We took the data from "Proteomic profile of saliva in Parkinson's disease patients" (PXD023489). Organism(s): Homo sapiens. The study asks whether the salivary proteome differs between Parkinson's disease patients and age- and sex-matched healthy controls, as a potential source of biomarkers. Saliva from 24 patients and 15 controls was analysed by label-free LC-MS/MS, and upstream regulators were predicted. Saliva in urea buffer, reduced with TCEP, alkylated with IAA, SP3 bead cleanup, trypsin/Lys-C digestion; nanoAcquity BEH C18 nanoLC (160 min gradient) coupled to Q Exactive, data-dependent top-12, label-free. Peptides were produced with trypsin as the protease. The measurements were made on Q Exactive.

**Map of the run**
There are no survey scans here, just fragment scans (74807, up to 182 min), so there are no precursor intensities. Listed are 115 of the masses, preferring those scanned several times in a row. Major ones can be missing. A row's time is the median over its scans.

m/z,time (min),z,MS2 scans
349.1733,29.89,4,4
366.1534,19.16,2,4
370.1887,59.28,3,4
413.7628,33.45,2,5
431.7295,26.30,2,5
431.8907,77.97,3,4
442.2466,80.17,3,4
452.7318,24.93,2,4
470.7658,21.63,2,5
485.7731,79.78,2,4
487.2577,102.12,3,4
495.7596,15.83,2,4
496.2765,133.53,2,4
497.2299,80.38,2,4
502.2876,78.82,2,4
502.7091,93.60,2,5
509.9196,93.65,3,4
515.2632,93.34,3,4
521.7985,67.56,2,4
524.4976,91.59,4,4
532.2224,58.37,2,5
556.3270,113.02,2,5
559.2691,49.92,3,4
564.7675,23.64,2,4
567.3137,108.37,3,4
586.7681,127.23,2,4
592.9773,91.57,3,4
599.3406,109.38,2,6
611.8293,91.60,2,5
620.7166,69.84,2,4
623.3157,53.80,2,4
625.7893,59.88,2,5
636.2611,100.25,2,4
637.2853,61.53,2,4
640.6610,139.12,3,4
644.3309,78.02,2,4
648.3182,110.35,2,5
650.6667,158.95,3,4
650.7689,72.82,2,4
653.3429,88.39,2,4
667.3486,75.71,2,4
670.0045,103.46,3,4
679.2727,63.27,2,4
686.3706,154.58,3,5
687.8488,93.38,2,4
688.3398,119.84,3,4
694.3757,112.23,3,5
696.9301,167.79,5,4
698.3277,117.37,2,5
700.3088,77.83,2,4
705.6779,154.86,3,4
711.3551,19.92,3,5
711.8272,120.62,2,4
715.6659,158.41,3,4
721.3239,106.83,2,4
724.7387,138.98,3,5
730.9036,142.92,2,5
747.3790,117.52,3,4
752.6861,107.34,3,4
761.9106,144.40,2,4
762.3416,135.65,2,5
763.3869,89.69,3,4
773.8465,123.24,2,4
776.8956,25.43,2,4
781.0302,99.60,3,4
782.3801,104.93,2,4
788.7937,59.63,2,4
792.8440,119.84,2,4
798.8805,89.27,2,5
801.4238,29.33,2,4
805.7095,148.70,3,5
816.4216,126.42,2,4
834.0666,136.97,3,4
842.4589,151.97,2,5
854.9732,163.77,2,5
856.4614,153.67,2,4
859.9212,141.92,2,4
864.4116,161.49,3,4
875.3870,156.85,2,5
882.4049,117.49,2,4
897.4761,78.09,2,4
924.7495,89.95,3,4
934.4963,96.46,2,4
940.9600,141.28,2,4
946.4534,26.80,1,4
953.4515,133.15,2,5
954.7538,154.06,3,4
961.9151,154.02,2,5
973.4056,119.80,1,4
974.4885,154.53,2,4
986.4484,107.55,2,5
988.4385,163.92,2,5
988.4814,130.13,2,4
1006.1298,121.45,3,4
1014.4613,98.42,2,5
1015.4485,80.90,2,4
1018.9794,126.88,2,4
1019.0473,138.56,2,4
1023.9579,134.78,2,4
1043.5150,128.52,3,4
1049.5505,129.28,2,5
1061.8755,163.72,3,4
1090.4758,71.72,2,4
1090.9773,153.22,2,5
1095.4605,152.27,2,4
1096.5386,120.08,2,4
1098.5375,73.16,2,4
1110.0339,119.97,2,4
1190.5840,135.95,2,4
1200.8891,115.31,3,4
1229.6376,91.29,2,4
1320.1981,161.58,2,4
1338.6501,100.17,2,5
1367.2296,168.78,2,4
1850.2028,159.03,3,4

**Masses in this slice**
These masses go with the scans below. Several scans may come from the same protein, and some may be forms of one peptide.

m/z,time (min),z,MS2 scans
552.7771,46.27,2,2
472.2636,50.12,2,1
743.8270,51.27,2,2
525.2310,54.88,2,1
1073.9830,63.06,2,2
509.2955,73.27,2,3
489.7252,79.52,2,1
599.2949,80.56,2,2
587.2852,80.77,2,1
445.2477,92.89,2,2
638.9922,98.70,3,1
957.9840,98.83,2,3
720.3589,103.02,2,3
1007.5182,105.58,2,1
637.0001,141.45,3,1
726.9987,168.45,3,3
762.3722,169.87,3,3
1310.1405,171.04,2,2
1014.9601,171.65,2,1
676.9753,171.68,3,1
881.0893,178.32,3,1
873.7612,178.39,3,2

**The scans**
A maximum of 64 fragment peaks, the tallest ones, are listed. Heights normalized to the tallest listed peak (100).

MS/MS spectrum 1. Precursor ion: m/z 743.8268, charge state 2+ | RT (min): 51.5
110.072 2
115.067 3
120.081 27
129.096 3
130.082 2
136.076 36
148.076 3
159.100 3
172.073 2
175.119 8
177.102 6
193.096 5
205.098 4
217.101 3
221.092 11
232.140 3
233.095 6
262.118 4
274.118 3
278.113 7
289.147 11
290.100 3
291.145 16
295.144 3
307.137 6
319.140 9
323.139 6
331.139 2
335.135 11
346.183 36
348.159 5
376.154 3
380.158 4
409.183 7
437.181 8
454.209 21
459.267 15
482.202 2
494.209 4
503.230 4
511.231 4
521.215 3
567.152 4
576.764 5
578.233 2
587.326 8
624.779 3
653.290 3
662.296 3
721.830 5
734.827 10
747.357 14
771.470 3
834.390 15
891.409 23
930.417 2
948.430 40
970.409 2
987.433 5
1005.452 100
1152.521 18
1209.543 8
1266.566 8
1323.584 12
Proposed sequence: YGGGFGGGSC(cam)QLGGGR
Match probability: 0.99
Protein: Keratin, type I cytoskeletal 13 (KRT13, P13646) (or a close relative)
Peak assignments: 120.081 (imm(F)); 136.076 (imm(Y)); 172.073 (int. GGG); 175.119 (y1); 177.102 (int. GF-CO); 193.096 (a2); 205.098 (int. GF); 221.092 (b2); 232.140 (y2); 262.118 (int. GGF); 278.113 (b3); 307.137 (a4); 319.140 (int. GGGF); 335.135 (b4); 346.183 (y4); 409.183 (y8-NH3²⁺); 454.209 (a5); 459.267 (y5); 482.202 (b5); 503.230 (y11²⁺); 521.215 (b6-H2O); 576.764 (y12²⁺); 578.233 (b7-H2O); 587.326 (y6); 624.779 (y14-H2O²⁺); 653.290 (y15-H2O²⁺); 662.296 (y15²⁺); 734.827 (parent-H2O²⁺); 747.357 (y7); 834.390 (y8); 891.409 (y9); 930.417 (y10-H2O); 948.430 (y10); 987.433 (y11-H2O); 1005.452 (y11); 1152.521 (y12); 1209.543 (y13); 1266.566 (y14); 1323.584 (y15)

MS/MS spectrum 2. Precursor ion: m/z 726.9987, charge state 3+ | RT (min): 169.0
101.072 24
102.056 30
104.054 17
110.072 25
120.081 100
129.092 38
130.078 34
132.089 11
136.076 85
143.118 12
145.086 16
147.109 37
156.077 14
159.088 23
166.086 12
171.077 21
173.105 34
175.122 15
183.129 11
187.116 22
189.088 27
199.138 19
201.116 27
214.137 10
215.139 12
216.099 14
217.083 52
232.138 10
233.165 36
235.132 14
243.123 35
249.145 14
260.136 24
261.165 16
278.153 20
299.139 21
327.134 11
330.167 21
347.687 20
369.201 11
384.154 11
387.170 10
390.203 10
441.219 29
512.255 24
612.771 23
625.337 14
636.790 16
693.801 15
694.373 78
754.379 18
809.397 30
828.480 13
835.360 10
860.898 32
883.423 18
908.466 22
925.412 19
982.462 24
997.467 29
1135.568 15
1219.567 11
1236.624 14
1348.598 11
Proposed sequence: TDLEMQIESLNEELAYMK + a sodium ion in place of a proton (+21.982 Da) (site open)
Match probability: 0.90
Protein: Keratin, type I cytoskeletal 13 (KRT13, P13646) (or a close relative)
Peak assignments: 101.072 (imm(Q)); 102.056 (imm(E)); 104.054 (imm(M)); 136.076 (imm(Y)); 189.088 (a2); 217.083 (b2); 278.153 (y2); 330.167 (b3); 441.219 (y3); 512.255 (y4); 625.337 (y5); 754.379 (y6); 860.898 (y14²⁺); 883.423 (y7); 925.412 (y15²⁺); 997.467 (y8); 1348.598 (y11)

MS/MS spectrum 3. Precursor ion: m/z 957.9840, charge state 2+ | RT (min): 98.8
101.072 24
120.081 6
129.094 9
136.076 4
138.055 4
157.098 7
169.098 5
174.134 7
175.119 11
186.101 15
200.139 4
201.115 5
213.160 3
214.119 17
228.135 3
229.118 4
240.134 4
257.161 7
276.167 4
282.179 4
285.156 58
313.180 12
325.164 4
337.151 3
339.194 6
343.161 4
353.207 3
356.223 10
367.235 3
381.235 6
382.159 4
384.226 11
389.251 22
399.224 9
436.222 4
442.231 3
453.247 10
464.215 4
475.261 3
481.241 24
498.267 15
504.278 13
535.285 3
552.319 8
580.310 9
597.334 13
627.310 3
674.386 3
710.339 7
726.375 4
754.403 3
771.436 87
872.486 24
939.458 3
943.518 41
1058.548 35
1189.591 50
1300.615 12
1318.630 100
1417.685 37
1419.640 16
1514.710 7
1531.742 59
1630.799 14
Proposed sequence: VGQVNVEMDATPGIDLTR
Match probability: 0.99
Protein: Keratin, type I cytoskeletal 13 (KRT13, P13646) (or a close relative)
Peak assignments: 101.072 (imm(Q)); 157.098 (b2); 175.119 (y1); 200.139 (int. QV-CO); 214.119 (int. VN); 228.135 (int. QV); 229.118 (int. VE); 257.161 (a3); 276.167 (y2); 285.156 (b3); 343.161 (int. NVE); 384.226 (b4); 389.251 (y3); 399.224 (int. GIDL); 442.231 (int. VNVE); 481.241 (b5-NH3); 498.267 (b5); 504.278 (y4); 580.310 (b6-NH3); 597.334 (b6); 674.386 (y6); 726.375 (b7); 754.403 (y7-NH3); 771.436 (y7); 872.486 (y8); 943.518 (y9); 1058.548 (y10); 1189.591 (y11); 1300.615 (y12-H2O); 1318.630 (y12); 1514.710 (y14-NH3); 1531.742 (y14); 1630.799 (y15)

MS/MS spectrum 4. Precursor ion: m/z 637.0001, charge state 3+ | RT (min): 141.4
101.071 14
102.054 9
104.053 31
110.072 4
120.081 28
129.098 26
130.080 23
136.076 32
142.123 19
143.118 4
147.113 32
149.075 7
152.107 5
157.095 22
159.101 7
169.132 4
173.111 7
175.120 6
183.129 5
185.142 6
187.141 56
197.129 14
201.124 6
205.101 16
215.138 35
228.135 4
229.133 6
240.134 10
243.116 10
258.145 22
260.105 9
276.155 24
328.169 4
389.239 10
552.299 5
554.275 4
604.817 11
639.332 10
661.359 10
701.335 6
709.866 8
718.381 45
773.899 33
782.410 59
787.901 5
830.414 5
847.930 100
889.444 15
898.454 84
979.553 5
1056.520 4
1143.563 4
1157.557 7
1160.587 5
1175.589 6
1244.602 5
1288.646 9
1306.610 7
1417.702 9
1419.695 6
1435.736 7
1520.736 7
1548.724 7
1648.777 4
Proposed sequence: ITMQNLNDRLASYLEK
Match probability: 0.99
Protein: Keratin, type I cytoskeletal 13 (KRT13, P13646) (or a close relative)
Peak assignments: 101.071 (imm(Q)); 102.054 (imm(E)); 104.053 (imm(M)); 136.076 (imm(Y)); 147.113 (y1); 187.141 (a2); 197.129 (b2-H2O); 215.138 (b2); 228.135 (int. NL); 258.145 (y2-H2O); 260.105 (int. MQ); 276.155 (y2); 328.169 (b3-H2O); 389.239 (y3); 552.299 (y4); 604.817 (y10²⁺); 639.332 (y5); 661.359 (y11²⁺); 709.866 (y12-NH3²⁺); 718.381 (y12²⁺); 773.899 (y13-NH3²⁺); 782.410 (y13²⁺); 847.930 (y14²⁺); 889.444 (y15-H2O²⁺); 898.454 (y15²⁺); 979.553 (y8); 1520.736 (b13)

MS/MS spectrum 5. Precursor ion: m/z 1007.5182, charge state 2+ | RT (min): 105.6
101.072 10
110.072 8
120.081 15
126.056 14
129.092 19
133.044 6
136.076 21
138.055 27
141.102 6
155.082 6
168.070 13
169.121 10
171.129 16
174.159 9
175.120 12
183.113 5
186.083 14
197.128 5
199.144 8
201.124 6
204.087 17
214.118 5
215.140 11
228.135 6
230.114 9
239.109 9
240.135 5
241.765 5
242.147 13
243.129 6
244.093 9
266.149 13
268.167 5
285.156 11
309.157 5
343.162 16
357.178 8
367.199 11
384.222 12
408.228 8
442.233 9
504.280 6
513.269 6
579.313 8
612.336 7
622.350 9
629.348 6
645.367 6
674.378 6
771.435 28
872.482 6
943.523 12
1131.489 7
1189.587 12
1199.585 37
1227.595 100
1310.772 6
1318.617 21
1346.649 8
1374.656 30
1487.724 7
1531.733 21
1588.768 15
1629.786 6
Relative to scan 3, the neutral mass is about 99.07 Da heavier. The peaks in common include that scan's y4, y6, y7, y8, y9, y11, y12 and y14. Moved by the same mass: that scan's b3 to 384.222 (b4 here).
Proposed sequence: VVGQVNVEMDATPGIDLTR
Match probability: 0.99
Protein: Keratin, type I cytoskeletal 13 (KRT13, P13646) (or a close relative)
Peak assignments: 101.072 (imm(Q)); 175.120 (y1); 199.144 (b2); 268.167 (int. PGI); 285.156 (int. VGQ); 343.162 (int. NVE); 367.199 (b4-NH3); 384.222 (b4); 442.233 (int. VNVE); 504.280 (y4); 579.313 (b6-H2O); 674.378 (y6); 771.435 (y7); 872.482 (y8); 943.523 (y9); 1189.587 (y11); 1318.617 (y12); 1531.733 (y14)

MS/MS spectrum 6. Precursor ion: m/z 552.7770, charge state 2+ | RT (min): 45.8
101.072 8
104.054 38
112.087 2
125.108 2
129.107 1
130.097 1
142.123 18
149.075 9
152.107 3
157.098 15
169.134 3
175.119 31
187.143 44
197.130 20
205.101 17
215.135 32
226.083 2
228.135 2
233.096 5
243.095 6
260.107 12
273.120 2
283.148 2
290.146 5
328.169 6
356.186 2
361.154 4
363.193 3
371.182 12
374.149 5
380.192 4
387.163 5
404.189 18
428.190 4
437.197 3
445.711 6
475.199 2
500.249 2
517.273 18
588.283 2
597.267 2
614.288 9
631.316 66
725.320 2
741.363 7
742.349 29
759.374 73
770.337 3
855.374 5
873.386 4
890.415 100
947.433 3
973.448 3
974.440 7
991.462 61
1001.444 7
Proposed sequence: ITMQNLNDR
Match probability: 0.50
Other contenders: LTMQNLNDR [0.50]
Mass alone cannot separate the I and L versions.
Protein: Keratin, type I cytoskeletal 13 (KRT13, P13646) (or a close relative)
Peak assignments for the leading candidate: 101.072 (imm(Q)); 104.054 (imm(M)); 112.087 (imm(R-NH3)); 175.119 (y1); 187.143 (a2); 197.130 (b2-H2O); 205.101 (int. TM-CO); 228.135 (int. NL); 233.096 (int. TM); 260.107 (int. MQ); 273.120 (y2-NH3); 290.146 (y2); 328.169 (b3-H2O); 361.154 (int. TMQ); 371.182 (y6-H2O²⁺); 374.149 (int. MQN); 380.192 (y6²⁺); 387.163 (y3-NH3); 404.189 (y3); 437.197 (y7-NH3²⁺); 445.711 (y7²⁺); 475.199 (int. TMQN); 500.249 (y4-NH3); 517.273 (y4); 588.283 (b5); 614.288 (y5-NH3); 631.316 (y5); 741.363 (y6-H2O); 742.349 (y6-NH3); 759.374 (y6); 873.386 (y7-NH3); 890.415 (y7); 973.448 (y8-H2O); 974.440 (y8-NH3); 991.462 (y8)

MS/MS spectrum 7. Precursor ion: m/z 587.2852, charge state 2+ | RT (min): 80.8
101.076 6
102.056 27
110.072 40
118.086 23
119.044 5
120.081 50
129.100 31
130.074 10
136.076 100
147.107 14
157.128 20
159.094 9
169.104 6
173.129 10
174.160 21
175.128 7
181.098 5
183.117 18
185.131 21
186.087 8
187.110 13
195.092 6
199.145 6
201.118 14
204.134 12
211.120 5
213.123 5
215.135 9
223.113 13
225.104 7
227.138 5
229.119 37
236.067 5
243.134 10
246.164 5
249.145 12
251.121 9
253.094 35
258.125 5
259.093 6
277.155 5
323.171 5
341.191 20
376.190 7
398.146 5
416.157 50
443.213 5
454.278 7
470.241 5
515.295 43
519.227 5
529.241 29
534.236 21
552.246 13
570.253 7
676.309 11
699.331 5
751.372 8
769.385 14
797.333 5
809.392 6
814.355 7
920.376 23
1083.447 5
Proposed sequence: ALEEANADLEV
Match probability: 0.80
Other contenders: something unlisted [0.20]
Protein: Keratin, type I cytoskeletal 13 (KRT13, P13646) (or a close relative), if the peptide is right
Peak assignments: 102.056 (imm(E)); 118.086 (y1); 185.131 (b2); 229.119 (y2-H2O); 443.213 (b4); 699.331 (b7); 797.333 (b8-NH3); 814.355 (b8)

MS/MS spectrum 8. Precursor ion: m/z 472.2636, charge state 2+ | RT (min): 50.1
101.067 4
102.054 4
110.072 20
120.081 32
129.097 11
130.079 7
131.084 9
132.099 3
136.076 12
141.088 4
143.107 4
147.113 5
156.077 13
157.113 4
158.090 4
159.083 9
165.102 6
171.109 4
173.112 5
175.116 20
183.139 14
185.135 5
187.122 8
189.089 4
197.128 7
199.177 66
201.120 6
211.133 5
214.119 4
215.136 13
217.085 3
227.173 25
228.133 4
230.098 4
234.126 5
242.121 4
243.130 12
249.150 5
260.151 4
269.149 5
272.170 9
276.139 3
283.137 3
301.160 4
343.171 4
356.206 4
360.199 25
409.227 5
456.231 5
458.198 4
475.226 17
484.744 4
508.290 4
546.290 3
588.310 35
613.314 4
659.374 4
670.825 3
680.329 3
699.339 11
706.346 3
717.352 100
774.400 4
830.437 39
Proposed sequence: ILEIDNAR
Match probability: 0.99
Protein: Keratin, type I cytoskeletal 13 (KRT13, P13646) (or a close relative)
Peak assignments: 102.054 (imm(E)); 158.090 (y1-NH3); 227.173 (b2); 343.171 (y3-NH3); 360.199 (y3); 458.198 (y4-NH3); 475.226 (y4); 588.310 (y5); 699.339 (y6-H2O); 717.352 (y6); 830.437 (y7)

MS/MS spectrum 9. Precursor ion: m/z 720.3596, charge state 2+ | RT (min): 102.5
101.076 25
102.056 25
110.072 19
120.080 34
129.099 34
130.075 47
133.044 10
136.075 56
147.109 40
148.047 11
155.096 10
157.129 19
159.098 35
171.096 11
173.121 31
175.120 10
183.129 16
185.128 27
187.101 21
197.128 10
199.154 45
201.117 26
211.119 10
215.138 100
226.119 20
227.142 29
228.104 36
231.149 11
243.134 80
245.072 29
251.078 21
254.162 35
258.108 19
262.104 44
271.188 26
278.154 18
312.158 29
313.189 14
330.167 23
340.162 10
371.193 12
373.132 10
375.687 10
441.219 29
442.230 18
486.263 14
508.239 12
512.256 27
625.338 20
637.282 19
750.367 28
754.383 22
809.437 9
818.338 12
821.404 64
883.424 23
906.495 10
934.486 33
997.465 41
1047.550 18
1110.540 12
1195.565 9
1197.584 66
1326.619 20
Against scan 2, the neutral mass is about 739.27 Da lighter. Shared peaks include scan 2's y2, y3, y4, y5, y6, y7 and y8.
Proposed sequence: IESLNEELAYMK
Match probability: 0.99
Protein: Keratin, type I cytoskeletal 13 (KRT13, P13646) (or a close relative)
Peak assignments: 102.056 (imm(E)); 136.075 (imm(Y)); 215.138 (a2); 243.134 (b2); 278.154 (y2); 312.158 (b3-H2O); 330.167 (b3); 441.219 (y3); 512.256 (y4); 625.338 (y5); 754.383 (y6); 883.424 (y7); 997.465 (y8); 1110.540 (y9); 1197.584 (y10); 1326.619 (y11)

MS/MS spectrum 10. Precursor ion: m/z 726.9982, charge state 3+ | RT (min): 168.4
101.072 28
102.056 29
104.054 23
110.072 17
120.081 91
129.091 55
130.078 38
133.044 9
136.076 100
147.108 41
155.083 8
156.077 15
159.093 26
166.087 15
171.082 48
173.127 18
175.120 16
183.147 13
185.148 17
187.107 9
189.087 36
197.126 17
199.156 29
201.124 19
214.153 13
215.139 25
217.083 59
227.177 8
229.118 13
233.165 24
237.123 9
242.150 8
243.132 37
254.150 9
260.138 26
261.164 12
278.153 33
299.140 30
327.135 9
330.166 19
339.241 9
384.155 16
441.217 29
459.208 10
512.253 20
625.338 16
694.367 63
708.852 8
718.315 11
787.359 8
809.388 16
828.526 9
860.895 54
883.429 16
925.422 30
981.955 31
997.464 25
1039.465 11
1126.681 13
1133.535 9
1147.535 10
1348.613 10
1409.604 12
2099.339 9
The same precursor as scan 2. Recurring here: that scan's y3, y4, y5, y7, y8, y11, y14²⁺ and y15²⁺.
Proposed sequence: TDLEMQIESLNEELAYMK with a sodium ion in place of a proton (+21.982 Da) (unlocalised)
Match probability: 0.90
Protein: Keratin, type I cytoskeletal 13 (KRT13, P13646) (or a close relative)
Peak assignments: 101.072 (imm(Q)); 102.056 (imm(E)); 104.054 (imm(M)); 136.076 (imm(Y)); 189.087 (a2); 217.083 (b2); 278.153 (y2); 330.166 (b3); 441.217 (y3); 459.208 (b4); 512.253 (y4); 625.338 (y5); 718.315 (b6); 860.895 (y14²⁺); 883.429 (y7); 925.422 (y15²⁺); 981.955 (y16²⁺); 997.464 (y8); 1039.465 (y17²⁺); 1348.613 (y11)

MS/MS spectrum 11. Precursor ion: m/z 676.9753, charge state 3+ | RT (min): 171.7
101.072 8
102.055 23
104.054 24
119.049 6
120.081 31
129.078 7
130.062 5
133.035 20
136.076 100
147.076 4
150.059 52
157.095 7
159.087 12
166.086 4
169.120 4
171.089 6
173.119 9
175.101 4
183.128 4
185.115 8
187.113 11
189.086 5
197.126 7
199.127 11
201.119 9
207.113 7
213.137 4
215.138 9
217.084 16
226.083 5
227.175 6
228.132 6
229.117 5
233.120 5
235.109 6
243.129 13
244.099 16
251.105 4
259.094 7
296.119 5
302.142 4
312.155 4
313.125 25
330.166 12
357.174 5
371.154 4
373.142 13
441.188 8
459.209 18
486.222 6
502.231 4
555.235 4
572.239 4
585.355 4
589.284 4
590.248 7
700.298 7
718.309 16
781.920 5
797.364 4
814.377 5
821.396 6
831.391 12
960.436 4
Against scan 10, the neutral mass is about 150.07 Da lighter. The peaks in common include that scan's b2, b3, b4 and b6.
Proposed sequence: TDLEMQIESLNEELAYM
Match probability: 0.99
Protein: Keratin, type I cytoskeletal 13 (KRT13, P13646) (or a close relative)
Peak assignments: 101.072 (imm(Q)); 102.055 (imm(E)); 104.054 (imm(M)); 136.076 (imm(Y)); 150.059 (y1); 189.086 (a2); 207.113 (int. AY-CO); 217.084 (b2); 229.117 (int. DL); 235.109 (int. AY); 259.094 (int. EE); 312.155 (b3-H2O); 313.125 (y2); 330.166 (b3); 459.209 (b4); 486.222 (int. LNEE); 502.231 (int. LEMQ); 572.239 (b5-H2O); 590.248 (b5); 700.298 (b6-H2O); 718.309 (b6); 831.391 (b7); 960.436 (b8)

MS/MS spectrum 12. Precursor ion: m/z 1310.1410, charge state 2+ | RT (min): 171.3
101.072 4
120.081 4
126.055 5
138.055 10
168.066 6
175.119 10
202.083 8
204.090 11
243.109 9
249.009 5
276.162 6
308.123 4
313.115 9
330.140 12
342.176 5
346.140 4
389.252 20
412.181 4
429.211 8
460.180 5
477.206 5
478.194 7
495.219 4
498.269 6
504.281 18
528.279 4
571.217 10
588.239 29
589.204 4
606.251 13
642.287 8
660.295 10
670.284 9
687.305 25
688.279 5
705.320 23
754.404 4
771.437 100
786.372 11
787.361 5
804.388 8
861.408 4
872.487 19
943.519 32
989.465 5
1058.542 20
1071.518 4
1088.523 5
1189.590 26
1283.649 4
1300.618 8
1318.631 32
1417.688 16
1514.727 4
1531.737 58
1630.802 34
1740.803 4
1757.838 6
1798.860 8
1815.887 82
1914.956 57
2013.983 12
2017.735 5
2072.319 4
Against scan 5, this peptide measures about 605.25 Da heavier. Recurring here: that scan's y1, y4, y7, y8, y9, y11, y12 and y14. Moved by the same mass: scan 5's b2 to 804.388 (b7 here), b4 to 989.465 (b9 here).
Proposed sequence: EFSNQVVGQVNVEMDATPGIDLTR
Match probability: 0.99
Protein: Keratin, type I cytoskeletal 13 (KRT13, P13646) (or a close relative)
Peak assignments: 101.072 (imm(Q)); 120.081 (imm(F)); 175.119 (y1); 202.083 (int. SN); 243.109 (int. NQ); 276.162 (y2); 330.140 (int. SNQ); 342.176 (int. NQV); 346.140 (b3-H2O); 389.252 (y3); 429.211 (int. SNQV); 460.180 (b4-H2O); 477.206 (int. FSNQ); 478.194 (b4); 504.281 (y4); 588.239 (b5-H2O); 606.251 (b5); 687.305 (b6-H2O); 705.320 (b6); 754.404 (y7-NH3); 771.437 (y7); 786.372 (b7-H2O); 787.361 (b7-NH3); 804.388 (b7); 861.408 (b8); 872.487 (y8); 943.519 (y9); 989.465 (b9); 1058.542 (y10); 1071.518 (b10-NH3); 1088.523 (b10); 1189.590 (y11); 1283.649 (b12-H2O); 1300.618 (y12-H2O); 1318.631 (y12); 1417.688 (y13); 1514.727 (y14-NH3); 1531.737 (y14); 1630.802 (y15); 1798.860 (y17-NH3); 1815.887 (y17); 1914.956 (y18)

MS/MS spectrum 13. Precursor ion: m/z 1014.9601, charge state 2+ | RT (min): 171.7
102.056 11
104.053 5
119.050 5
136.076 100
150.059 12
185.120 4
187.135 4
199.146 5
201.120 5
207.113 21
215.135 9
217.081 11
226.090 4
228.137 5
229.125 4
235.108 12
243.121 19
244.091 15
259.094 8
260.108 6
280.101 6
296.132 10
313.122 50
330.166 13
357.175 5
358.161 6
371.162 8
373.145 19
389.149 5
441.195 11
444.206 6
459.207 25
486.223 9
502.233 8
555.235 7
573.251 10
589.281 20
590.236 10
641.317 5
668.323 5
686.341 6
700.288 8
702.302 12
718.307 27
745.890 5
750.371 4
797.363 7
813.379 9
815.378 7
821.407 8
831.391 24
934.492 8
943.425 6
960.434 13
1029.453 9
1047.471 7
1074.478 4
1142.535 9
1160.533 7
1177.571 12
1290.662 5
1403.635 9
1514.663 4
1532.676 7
The same neutral mass as scan 11, at another charge and at about the same time. The peaks in common include that scan's b2, b3, b4, b6, b7, b8, y1 and y2.
Proposed sequence: TDLEMQIESLNEELAYM
Match probability: 0.99
Protein: Keratin, type I cytoskeletal 13 (KRT13, P13646) (or a close relative)
Peak assignments: 102.056 (imm(E)); 104.053 (imm(M)); 136.076 (imm(Y)); 150.059 (y1); 207.113 (int. AY-CO); 217.081 (b2); 235.108 (int. AY); 244.091 (int. NE); 259.094 (int. EE); 260.108 (int. MQ); 313.122 (y2); 330.166 (b3); 357.175 (int. LNE); 358.161 (int. DLE); 389.149 (int. EMQ); 441.195 (b4-H2O); 444.206 (int. ESLN); 459.207 (b4); 486.223 (int. LNEE); 502.233 (int. LEMQ); 700.288 (b6-H2O); 718.307 (b6); 813.379 (b7-H2O); 831.391 (b7); 960.434 (b8); 1029.453 (b9-H2O); 1047.471 (b9); 1142.535 (b10-H2O); 1403.635 (b12); 1514.663 (b13-H2O); 1532.676 (b13)

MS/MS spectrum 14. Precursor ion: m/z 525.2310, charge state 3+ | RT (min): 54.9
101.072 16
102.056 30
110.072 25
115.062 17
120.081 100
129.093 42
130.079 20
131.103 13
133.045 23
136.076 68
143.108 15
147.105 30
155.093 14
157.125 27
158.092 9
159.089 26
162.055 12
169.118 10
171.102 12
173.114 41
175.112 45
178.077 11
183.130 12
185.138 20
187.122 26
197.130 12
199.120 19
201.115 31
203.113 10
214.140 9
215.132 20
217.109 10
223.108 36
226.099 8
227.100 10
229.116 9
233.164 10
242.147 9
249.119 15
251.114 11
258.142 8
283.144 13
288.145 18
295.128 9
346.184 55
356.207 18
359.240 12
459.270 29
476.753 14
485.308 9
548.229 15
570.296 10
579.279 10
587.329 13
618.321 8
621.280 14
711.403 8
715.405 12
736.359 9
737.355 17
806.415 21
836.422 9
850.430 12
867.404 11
Compared with scan 1, this peptide measures about 87.03 Da heavier. Shared peaks include scan 1's y4, y5 and y6.
Proposed sequence: SYGGGFGGGSC(cam)QLGGGR
Match probability: 0.60
Other contenders: something unlisted [0.40]
Protein: Keratin, type I cytoskeletal 13 (KRT13, P13646) (or a close relative), if the peptide is right
Peak assignments: 101.072 (imm(Q)); 120.081 (imm(F)); 136.076 (imm(Y)); 158.092 (y1-NH3); 223.108 (a2); 346.184 (y4); 459.270 (y5); 570.296 (y6-NH3); 587.329 (y6)

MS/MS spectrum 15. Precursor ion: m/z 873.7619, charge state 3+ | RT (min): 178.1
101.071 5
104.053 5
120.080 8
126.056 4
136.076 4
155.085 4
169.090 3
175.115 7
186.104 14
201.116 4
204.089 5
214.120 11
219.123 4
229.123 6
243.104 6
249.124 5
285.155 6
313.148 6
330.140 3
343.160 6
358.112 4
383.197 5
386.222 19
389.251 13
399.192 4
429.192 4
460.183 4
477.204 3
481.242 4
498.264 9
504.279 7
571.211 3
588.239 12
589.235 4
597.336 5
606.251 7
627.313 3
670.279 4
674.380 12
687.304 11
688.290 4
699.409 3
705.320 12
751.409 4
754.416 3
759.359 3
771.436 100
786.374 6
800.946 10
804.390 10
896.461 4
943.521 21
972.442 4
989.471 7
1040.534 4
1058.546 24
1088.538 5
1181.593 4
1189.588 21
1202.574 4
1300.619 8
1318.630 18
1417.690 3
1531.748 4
Same neutral mass as scan 12, in a different charge state, but 7 min later. The peaks in common include that scan's y4, y7, y9, y10, y11, y12, y13 and y14.
Proposed sequence: EFSNQVVGQVNVEMDATPGIDLTR
Match probability: 0.99
Protein: Keratin, type I cytoskeletal 13 (KRT13, P13646) (or a close relative)
Peak assignments: 101.071 (imm(Q)); 104.053 (imm(M)); 120.080 (imm(F)); 214.120 (int. VN); 249.124 (a2); 285.155 (int. VGQ); 330.140 (int. SNQ); 343.160 (int. NVE); 386.222 (y7²⁺); 389.251 (y3); 460.183 (b4-H2O); 504.279 (y4); 588.239 (b5-H2O); 606.251 (b5); 674.380 (y6); 687.304 (b6-H2O); 688.290 (b6-NH3); 705.320 (b6); 754.416 (y7-NH3); 771.436 (y7); 786.374 (b7-H2O); 804.390 (b7); 943.521 (y9); 972.442 (b9-NH3); 989.471 (b9); 1040.534 (y10-H2O); 1058.546 (y10); 1088.538 (b10); 1189.588 (y11); 1202.574 (b11); 1300.619 (y12-H2O); 1318.630 (y12); 1417.690 (y13); 1531.748 (y14)

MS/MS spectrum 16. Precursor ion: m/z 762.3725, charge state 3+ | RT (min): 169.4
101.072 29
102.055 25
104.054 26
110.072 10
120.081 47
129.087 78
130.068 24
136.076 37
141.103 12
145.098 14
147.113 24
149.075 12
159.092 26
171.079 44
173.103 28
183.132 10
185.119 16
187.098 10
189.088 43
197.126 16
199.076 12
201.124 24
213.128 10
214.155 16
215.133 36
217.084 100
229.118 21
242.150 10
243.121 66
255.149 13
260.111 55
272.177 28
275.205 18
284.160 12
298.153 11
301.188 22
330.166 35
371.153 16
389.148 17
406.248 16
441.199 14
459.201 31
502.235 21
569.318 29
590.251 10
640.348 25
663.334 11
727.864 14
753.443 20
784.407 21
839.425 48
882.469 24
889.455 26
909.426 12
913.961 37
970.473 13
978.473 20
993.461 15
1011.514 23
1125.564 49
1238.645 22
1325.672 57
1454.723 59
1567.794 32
Against scan 13, this peptide measures about 256.19 Da heavier. Shared peaks include scan 13's b2, b3 and b4. Shifted by that mass: scan 13's y1 to 406.248 (y3 here), y2 to 569.318 (y4 here).
Proposed sequence: TDLEMQIESLNEELAYMKK
Match probability: 0.99
Protein: Keratin, type I cytoskeletal 13 (KRT13, P13646) (or a close relative)
Peak assignments: 101.072 (imm(Q)); 102.055 (imm(E)); 104.054 (imm(M)); 136.076 (imm(Y)); 147.113 (y1); 189.088 (a2); 201.124 (int. SL); 214.155 (int. QI-CO); 217.084 (b2); 229.118 (int. DL); 242.150 (int. QI); 275.205 (y2); 330.166 (b3); 389.148 (int. EMQ); 406.248 (y3); 441.199 (b4-H2O); 459.201 (b4); 502.235 (int. LEMQ); 569.318 (y4); 590.251 (b5); 640.348 (y5); 663.334 (y11²⁺); 727.864 (y12²⁺); 753.443 (y6); 784.407 (y13²⁺); 839.425 (y14-H2O²⁺); 882.469 (y7); 913.961 (y15²⁺); 978.473 (y16²⁺); 1011.514 (y8); 1125.564 (y9); 1238.645 (y10); 1325.672 (y11); 1454.723 (y12); 1567.794 (y13)

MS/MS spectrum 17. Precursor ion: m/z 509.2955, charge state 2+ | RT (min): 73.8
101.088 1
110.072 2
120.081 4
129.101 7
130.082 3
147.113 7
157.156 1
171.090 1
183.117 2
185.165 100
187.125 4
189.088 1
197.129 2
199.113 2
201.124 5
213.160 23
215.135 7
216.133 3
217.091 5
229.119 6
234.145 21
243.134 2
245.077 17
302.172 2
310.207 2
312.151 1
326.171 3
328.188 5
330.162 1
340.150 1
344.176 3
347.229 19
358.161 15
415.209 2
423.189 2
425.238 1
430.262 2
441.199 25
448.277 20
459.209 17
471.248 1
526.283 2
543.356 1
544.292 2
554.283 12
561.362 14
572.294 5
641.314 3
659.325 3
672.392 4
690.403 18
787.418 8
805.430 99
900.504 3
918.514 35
Proposed sequence: VLDELTLSK
Match probability: 0.99
Protein: Keratin, type I cytoskeletal 13 (KRT13, P13646) (or a close relative)
Peak assignments: 147.113 (y1); 185.165 (a2); 201.124 (int. LS); 213.160 (b2); 216.133 (y2-H2O); 229.119 (int. LD); 234.145 (y2); 243.134 (int. EL); 245.077 (int. DE); 302.172 (int. TLS); 328.188 (b3); 340.150 (int. LDE-H2O); 347.229 (y3); 358.161 (int. LDE); 430.262 (y4-H2O); 448.277 (y4); 459.209 (int. DELT); 471.248 (int. LDEL); 543.356 (y5-H2O); 561.362 (y5); 672.392 (y6-H2O); 690.403 (y6); 787.418 (y7-H2O); 805.430 (y7); 900.504 (y8-H2O); 918.514 (y8)

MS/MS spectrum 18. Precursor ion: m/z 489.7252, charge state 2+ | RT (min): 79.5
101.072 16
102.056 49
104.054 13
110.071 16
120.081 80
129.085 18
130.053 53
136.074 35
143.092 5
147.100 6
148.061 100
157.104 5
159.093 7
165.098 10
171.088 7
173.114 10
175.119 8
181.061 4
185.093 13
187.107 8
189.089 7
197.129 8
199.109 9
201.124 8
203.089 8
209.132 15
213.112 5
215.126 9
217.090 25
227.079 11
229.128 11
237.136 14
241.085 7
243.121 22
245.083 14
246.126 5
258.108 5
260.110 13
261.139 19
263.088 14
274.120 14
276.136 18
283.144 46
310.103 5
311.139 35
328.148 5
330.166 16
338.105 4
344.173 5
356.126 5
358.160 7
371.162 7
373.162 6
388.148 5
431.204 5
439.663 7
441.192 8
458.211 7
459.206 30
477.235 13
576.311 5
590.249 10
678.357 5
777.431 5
Compared with scan 11, the neutral mass is about 1050.47 Da lighter. Recurring here: that scan's b3, b4 and b5.
Proposed sequence: TDLEMQIE
Match probability: 0.95
Protein: Keratin, type I cytoskeletal 13 (KRT13, P13646) (or a close relative)
Peak assignments: 101.072 (imm(Q)); 102.056 (imm(E)); 104.054 (imm(M)); 148.061 (y1); 189.089 (a2); 330.166 (b3); 441.192 (b4-H2O); 459.206 (b4); 590.249 (b5)

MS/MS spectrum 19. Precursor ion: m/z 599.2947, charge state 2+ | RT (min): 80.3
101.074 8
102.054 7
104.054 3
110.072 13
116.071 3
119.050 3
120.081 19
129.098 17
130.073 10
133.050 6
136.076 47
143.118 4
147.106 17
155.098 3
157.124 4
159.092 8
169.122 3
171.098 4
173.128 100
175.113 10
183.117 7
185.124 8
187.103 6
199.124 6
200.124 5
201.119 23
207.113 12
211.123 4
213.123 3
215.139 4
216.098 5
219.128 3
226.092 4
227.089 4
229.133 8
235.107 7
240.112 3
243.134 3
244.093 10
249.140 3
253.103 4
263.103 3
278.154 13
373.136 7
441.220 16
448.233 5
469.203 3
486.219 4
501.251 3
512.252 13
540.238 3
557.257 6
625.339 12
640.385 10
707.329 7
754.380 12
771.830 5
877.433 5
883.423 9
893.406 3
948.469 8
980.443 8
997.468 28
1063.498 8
Compared with scan 9, the neutral mass is about 242.13 Da lighter. Shared peaks include scan 9's y2, y3, y4, y5, y6, y7 and y8.
Proposed sequence: SLNEELAYMK
Match probability: 0.99
Protein: Keratin, type I cytoskeletal 13 (KRT13, P13646) (or a close relative)
Peak assignments: 102.054 (imm(E)); 104.054 (imm(M)); 136.076 (imm(Y)); 173.128 (a2); 207.113 (int. AY-CO); 215.139 (int. EL-CO); 216.098 (int. NE-CO); 235.107 (int. AY); 243.134 (int. EL); 244.093 (int. NE); 278.154 (y2); 373.136 (int. NEE); 441.220 (y3); 486.219 (int. LNEE); 512.252 (y4); 625.339 (y5); 754.380 (y6); 883.423 (y7); 980.443 (y8-NH3); 997.468 (y8)

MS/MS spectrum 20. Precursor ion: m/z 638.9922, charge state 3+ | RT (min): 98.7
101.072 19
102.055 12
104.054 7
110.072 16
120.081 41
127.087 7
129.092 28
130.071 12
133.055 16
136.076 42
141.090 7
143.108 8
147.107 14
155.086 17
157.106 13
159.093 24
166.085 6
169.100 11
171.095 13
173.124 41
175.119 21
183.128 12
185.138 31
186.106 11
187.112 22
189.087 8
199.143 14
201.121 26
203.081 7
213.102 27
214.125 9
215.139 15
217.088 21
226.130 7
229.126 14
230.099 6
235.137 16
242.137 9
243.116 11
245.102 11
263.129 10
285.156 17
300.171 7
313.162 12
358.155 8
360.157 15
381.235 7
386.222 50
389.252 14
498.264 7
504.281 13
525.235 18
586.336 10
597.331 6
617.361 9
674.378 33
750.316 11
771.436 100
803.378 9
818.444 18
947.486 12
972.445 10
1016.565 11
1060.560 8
Same neutral mass as scan 3, at another charge and at about the same time. Recurring here: that scan's b3, b5, b6, y1, y3, y4, y6 and y7.
Proposed sequence: VGQVNVEMDATPGIDLTR
Match probability: 0.99
Protein: Keratin, type I cytoskeletal 13 (KRT13, P13646) (or a close relative)
Peak assignments: 101.072 (imm(Q)); 102.055 (imm(E)); 104.054 (imm(M)); 175.119 (y1); 285.156 (b3); 360.157 (int. VEM); 386.222 (y7²⁺); 389.252 (y3); 498.264 (b5); 504.281 (y4); 597.331 (b6); 617.361 (y5); 674.378 (y6); 771.436 (y7); 972.445 (b9)

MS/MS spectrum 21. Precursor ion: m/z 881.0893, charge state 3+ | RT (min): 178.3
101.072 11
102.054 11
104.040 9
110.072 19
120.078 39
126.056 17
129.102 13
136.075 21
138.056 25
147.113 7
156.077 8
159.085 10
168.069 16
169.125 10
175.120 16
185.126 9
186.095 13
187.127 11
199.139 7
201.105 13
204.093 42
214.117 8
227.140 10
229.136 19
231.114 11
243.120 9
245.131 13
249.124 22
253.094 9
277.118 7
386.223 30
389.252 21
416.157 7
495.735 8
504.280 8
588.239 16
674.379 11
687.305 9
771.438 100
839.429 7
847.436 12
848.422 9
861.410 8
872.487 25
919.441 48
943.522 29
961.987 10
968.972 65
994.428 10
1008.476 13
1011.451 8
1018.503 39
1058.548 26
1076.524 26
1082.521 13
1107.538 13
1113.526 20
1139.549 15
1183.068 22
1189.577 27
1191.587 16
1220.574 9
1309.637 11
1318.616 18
Proposed sequence: no peptide assigned

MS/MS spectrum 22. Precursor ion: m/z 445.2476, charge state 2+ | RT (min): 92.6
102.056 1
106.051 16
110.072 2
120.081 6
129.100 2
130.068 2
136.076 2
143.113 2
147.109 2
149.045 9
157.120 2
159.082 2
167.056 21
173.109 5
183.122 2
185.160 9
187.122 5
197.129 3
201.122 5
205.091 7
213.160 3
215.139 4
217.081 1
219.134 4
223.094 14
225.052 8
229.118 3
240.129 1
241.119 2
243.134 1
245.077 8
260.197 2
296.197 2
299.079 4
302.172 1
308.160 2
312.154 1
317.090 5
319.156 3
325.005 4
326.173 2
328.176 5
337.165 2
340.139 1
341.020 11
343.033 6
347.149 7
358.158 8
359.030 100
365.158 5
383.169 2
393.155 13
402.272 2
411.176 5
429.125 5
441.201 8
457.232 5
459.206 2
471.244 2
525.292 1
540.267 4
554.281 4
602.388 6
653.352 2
Relative to scan 17, the neutral mass is about 128.10 Da lighter. Recurring here: that scan's b2. Moved by the same mass: that scan's y2 to 106.051 (y1 here), y3 to 219.134 (y2 here).
Proposed sequence: VLDELTLS
Match probability: 0.60
Other contenders: something unlisted [0.40]
Protein: Keratin, type I cytoskeletal 13 (KRT13, P13646) (or a close relative), if the peptide is right
Peak assignments: 102.056 (imm(E)); 106.051 (y1); 201.122 (y2-H2O); 213.160 (b2); 219.134 (y2); 302.172 (y3-H2O); 457.232 (b4); 653.352 (b6-H2O)

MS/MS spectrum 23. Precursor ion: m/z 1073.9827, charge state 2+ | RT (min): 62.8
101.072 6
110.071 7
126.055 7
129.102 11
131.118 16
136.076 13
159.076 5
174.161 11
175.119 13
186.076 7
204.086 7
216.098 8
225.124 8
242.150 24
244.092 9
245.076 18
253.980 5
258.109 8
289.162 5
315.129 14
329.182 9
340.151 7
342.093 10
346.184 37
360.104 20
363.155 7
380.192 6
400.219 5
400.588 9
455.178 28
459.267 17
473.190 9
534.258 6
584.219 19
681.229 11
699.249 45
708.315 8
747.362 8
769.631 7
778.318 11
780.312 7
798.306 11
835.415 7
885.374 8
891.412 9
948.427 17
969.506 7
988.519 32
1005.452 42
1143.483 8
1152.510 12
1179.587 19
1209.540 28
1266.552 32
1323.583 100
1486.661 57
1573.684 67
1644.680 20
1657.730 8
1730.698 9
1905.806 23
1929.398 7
Relative to scan 1, this peptide measures about 660.31 Da heavier. Recurring here: that scan's y7, y9, y10, y11, y12, y13, y14 and y15.
Proposed sequence: LQSSSASYGGGFGGGSC(cam)QLGGGR
Match probability: 0.99
Protein: Keratin, type I cytoskeletal 13 (KRT13, P13646) (or a close relative)
Peak assignments: 101.072 (imm(Q)); 136.076 (imm(Y)); 159.076 (int. SA); 175.119 (y1); 216.098 (int. QS); 225.124 (b2-NH3); 242.150 (b2); 289.162 (y3); 329.182 (b3); 346.184 (y4); 459.267 (y5); 747.362 (y7); 891.412 (y9); 948.427 (y10); 1005.452 (y11); 1152.510 (y12); 1209.540 (y13); 1266.552 (y14); 1323.583 (y15); 1486.661 (y16); 1573.684 (y17); 1905.806 (y21)

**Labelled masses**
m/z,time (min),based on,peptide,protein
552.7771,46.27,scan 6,ITMQNLNDR (I or L uncertain),KRT13 (or a close relative)
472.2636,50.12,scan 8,ILEIDNAR,KRT13 (or a close relative)
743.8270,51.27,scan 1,YGGGFGGGSC(cam)QLGGGR,KRT13 (or a close relative)
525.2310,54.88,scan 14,SYGGGFGGGSC(cam)QLGGGR (uncertain),"KRT13 (or a close relative), if the peptide is right"
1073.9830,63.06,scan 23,LQSSSASYGGGFGGGSC(cam)QLGGGR,KRT13 (or a close relative)
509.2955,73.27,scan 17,VLDELTLSK,KRT13 (or a close relative)
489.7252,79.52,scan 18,TDLEMQIE,KRT13 (or a close relative)
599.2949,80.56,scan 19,SLNEELAYMK,KRT13 (or a close relative)
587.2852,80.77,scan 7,ALEEANADLEV (uncertain),"KRT13 (or a close relative), if the peptide is right"
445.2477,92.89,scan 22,VLDELTLS (uncertain),"KRT13 (or a close relative), if the peptide is right"
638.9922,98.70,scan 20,VGQVNVEMDATPGIDLTR,KRT13 (or a close relative)
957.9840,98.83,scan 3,VGQVNVEMDATPGIDLTR,KRT13 (or a close relative)
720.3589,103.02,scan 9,IESLNEELAYMK,KRT13 (or a close relative)
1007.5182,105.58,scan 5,VVGQVNVEMDATPGIDLTR,KRT13 (or a close relative)
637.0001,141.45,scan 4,ITMQNLNDRLASYLEK,KRT13 (or a close relative)
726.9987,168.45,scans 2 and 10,"TDLEMQIESLNEELAYMK plus a sodium ion in place of a proton (+21.982 Da), site not determined",KRT13 (or a close relative)
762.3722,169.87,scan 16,TDLEMQIESLNEELAYMKK,KRT13 (or a close relative)
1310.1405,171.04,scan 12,EFSNQVVGQVNVEMDATPGIDLTR,KRT13 (or a close relative)
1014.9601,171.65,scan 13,TDLEMQIESLNEELAYM,KRT13 (or a close relative)
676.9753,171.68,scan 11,TDLEMQIESLNEELAYM,KRT13 (or a close relative)
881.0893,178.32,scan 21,unlabelled,-
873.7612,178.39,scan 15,EFSNQVVGQVNVEMDATPGIDLTR,KRT13 (or a close relative)

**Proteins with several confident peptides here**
- Scans 1, 2, 3, 4, 5, 6, 8, 9, 10, 11, 12, 13, 15, 16, 17, 18, 19, 20 and 23: 15 peptides of Keratin, type I cytoskeletal 13 (KRT13, P13646). These scans cover residues 5-27, 106-121, 177-184, 214-241 and 249-272 of its 458 residues. 8 of the peptides could also come from a close relative. Scans 7, 14 and 22 may belong here too.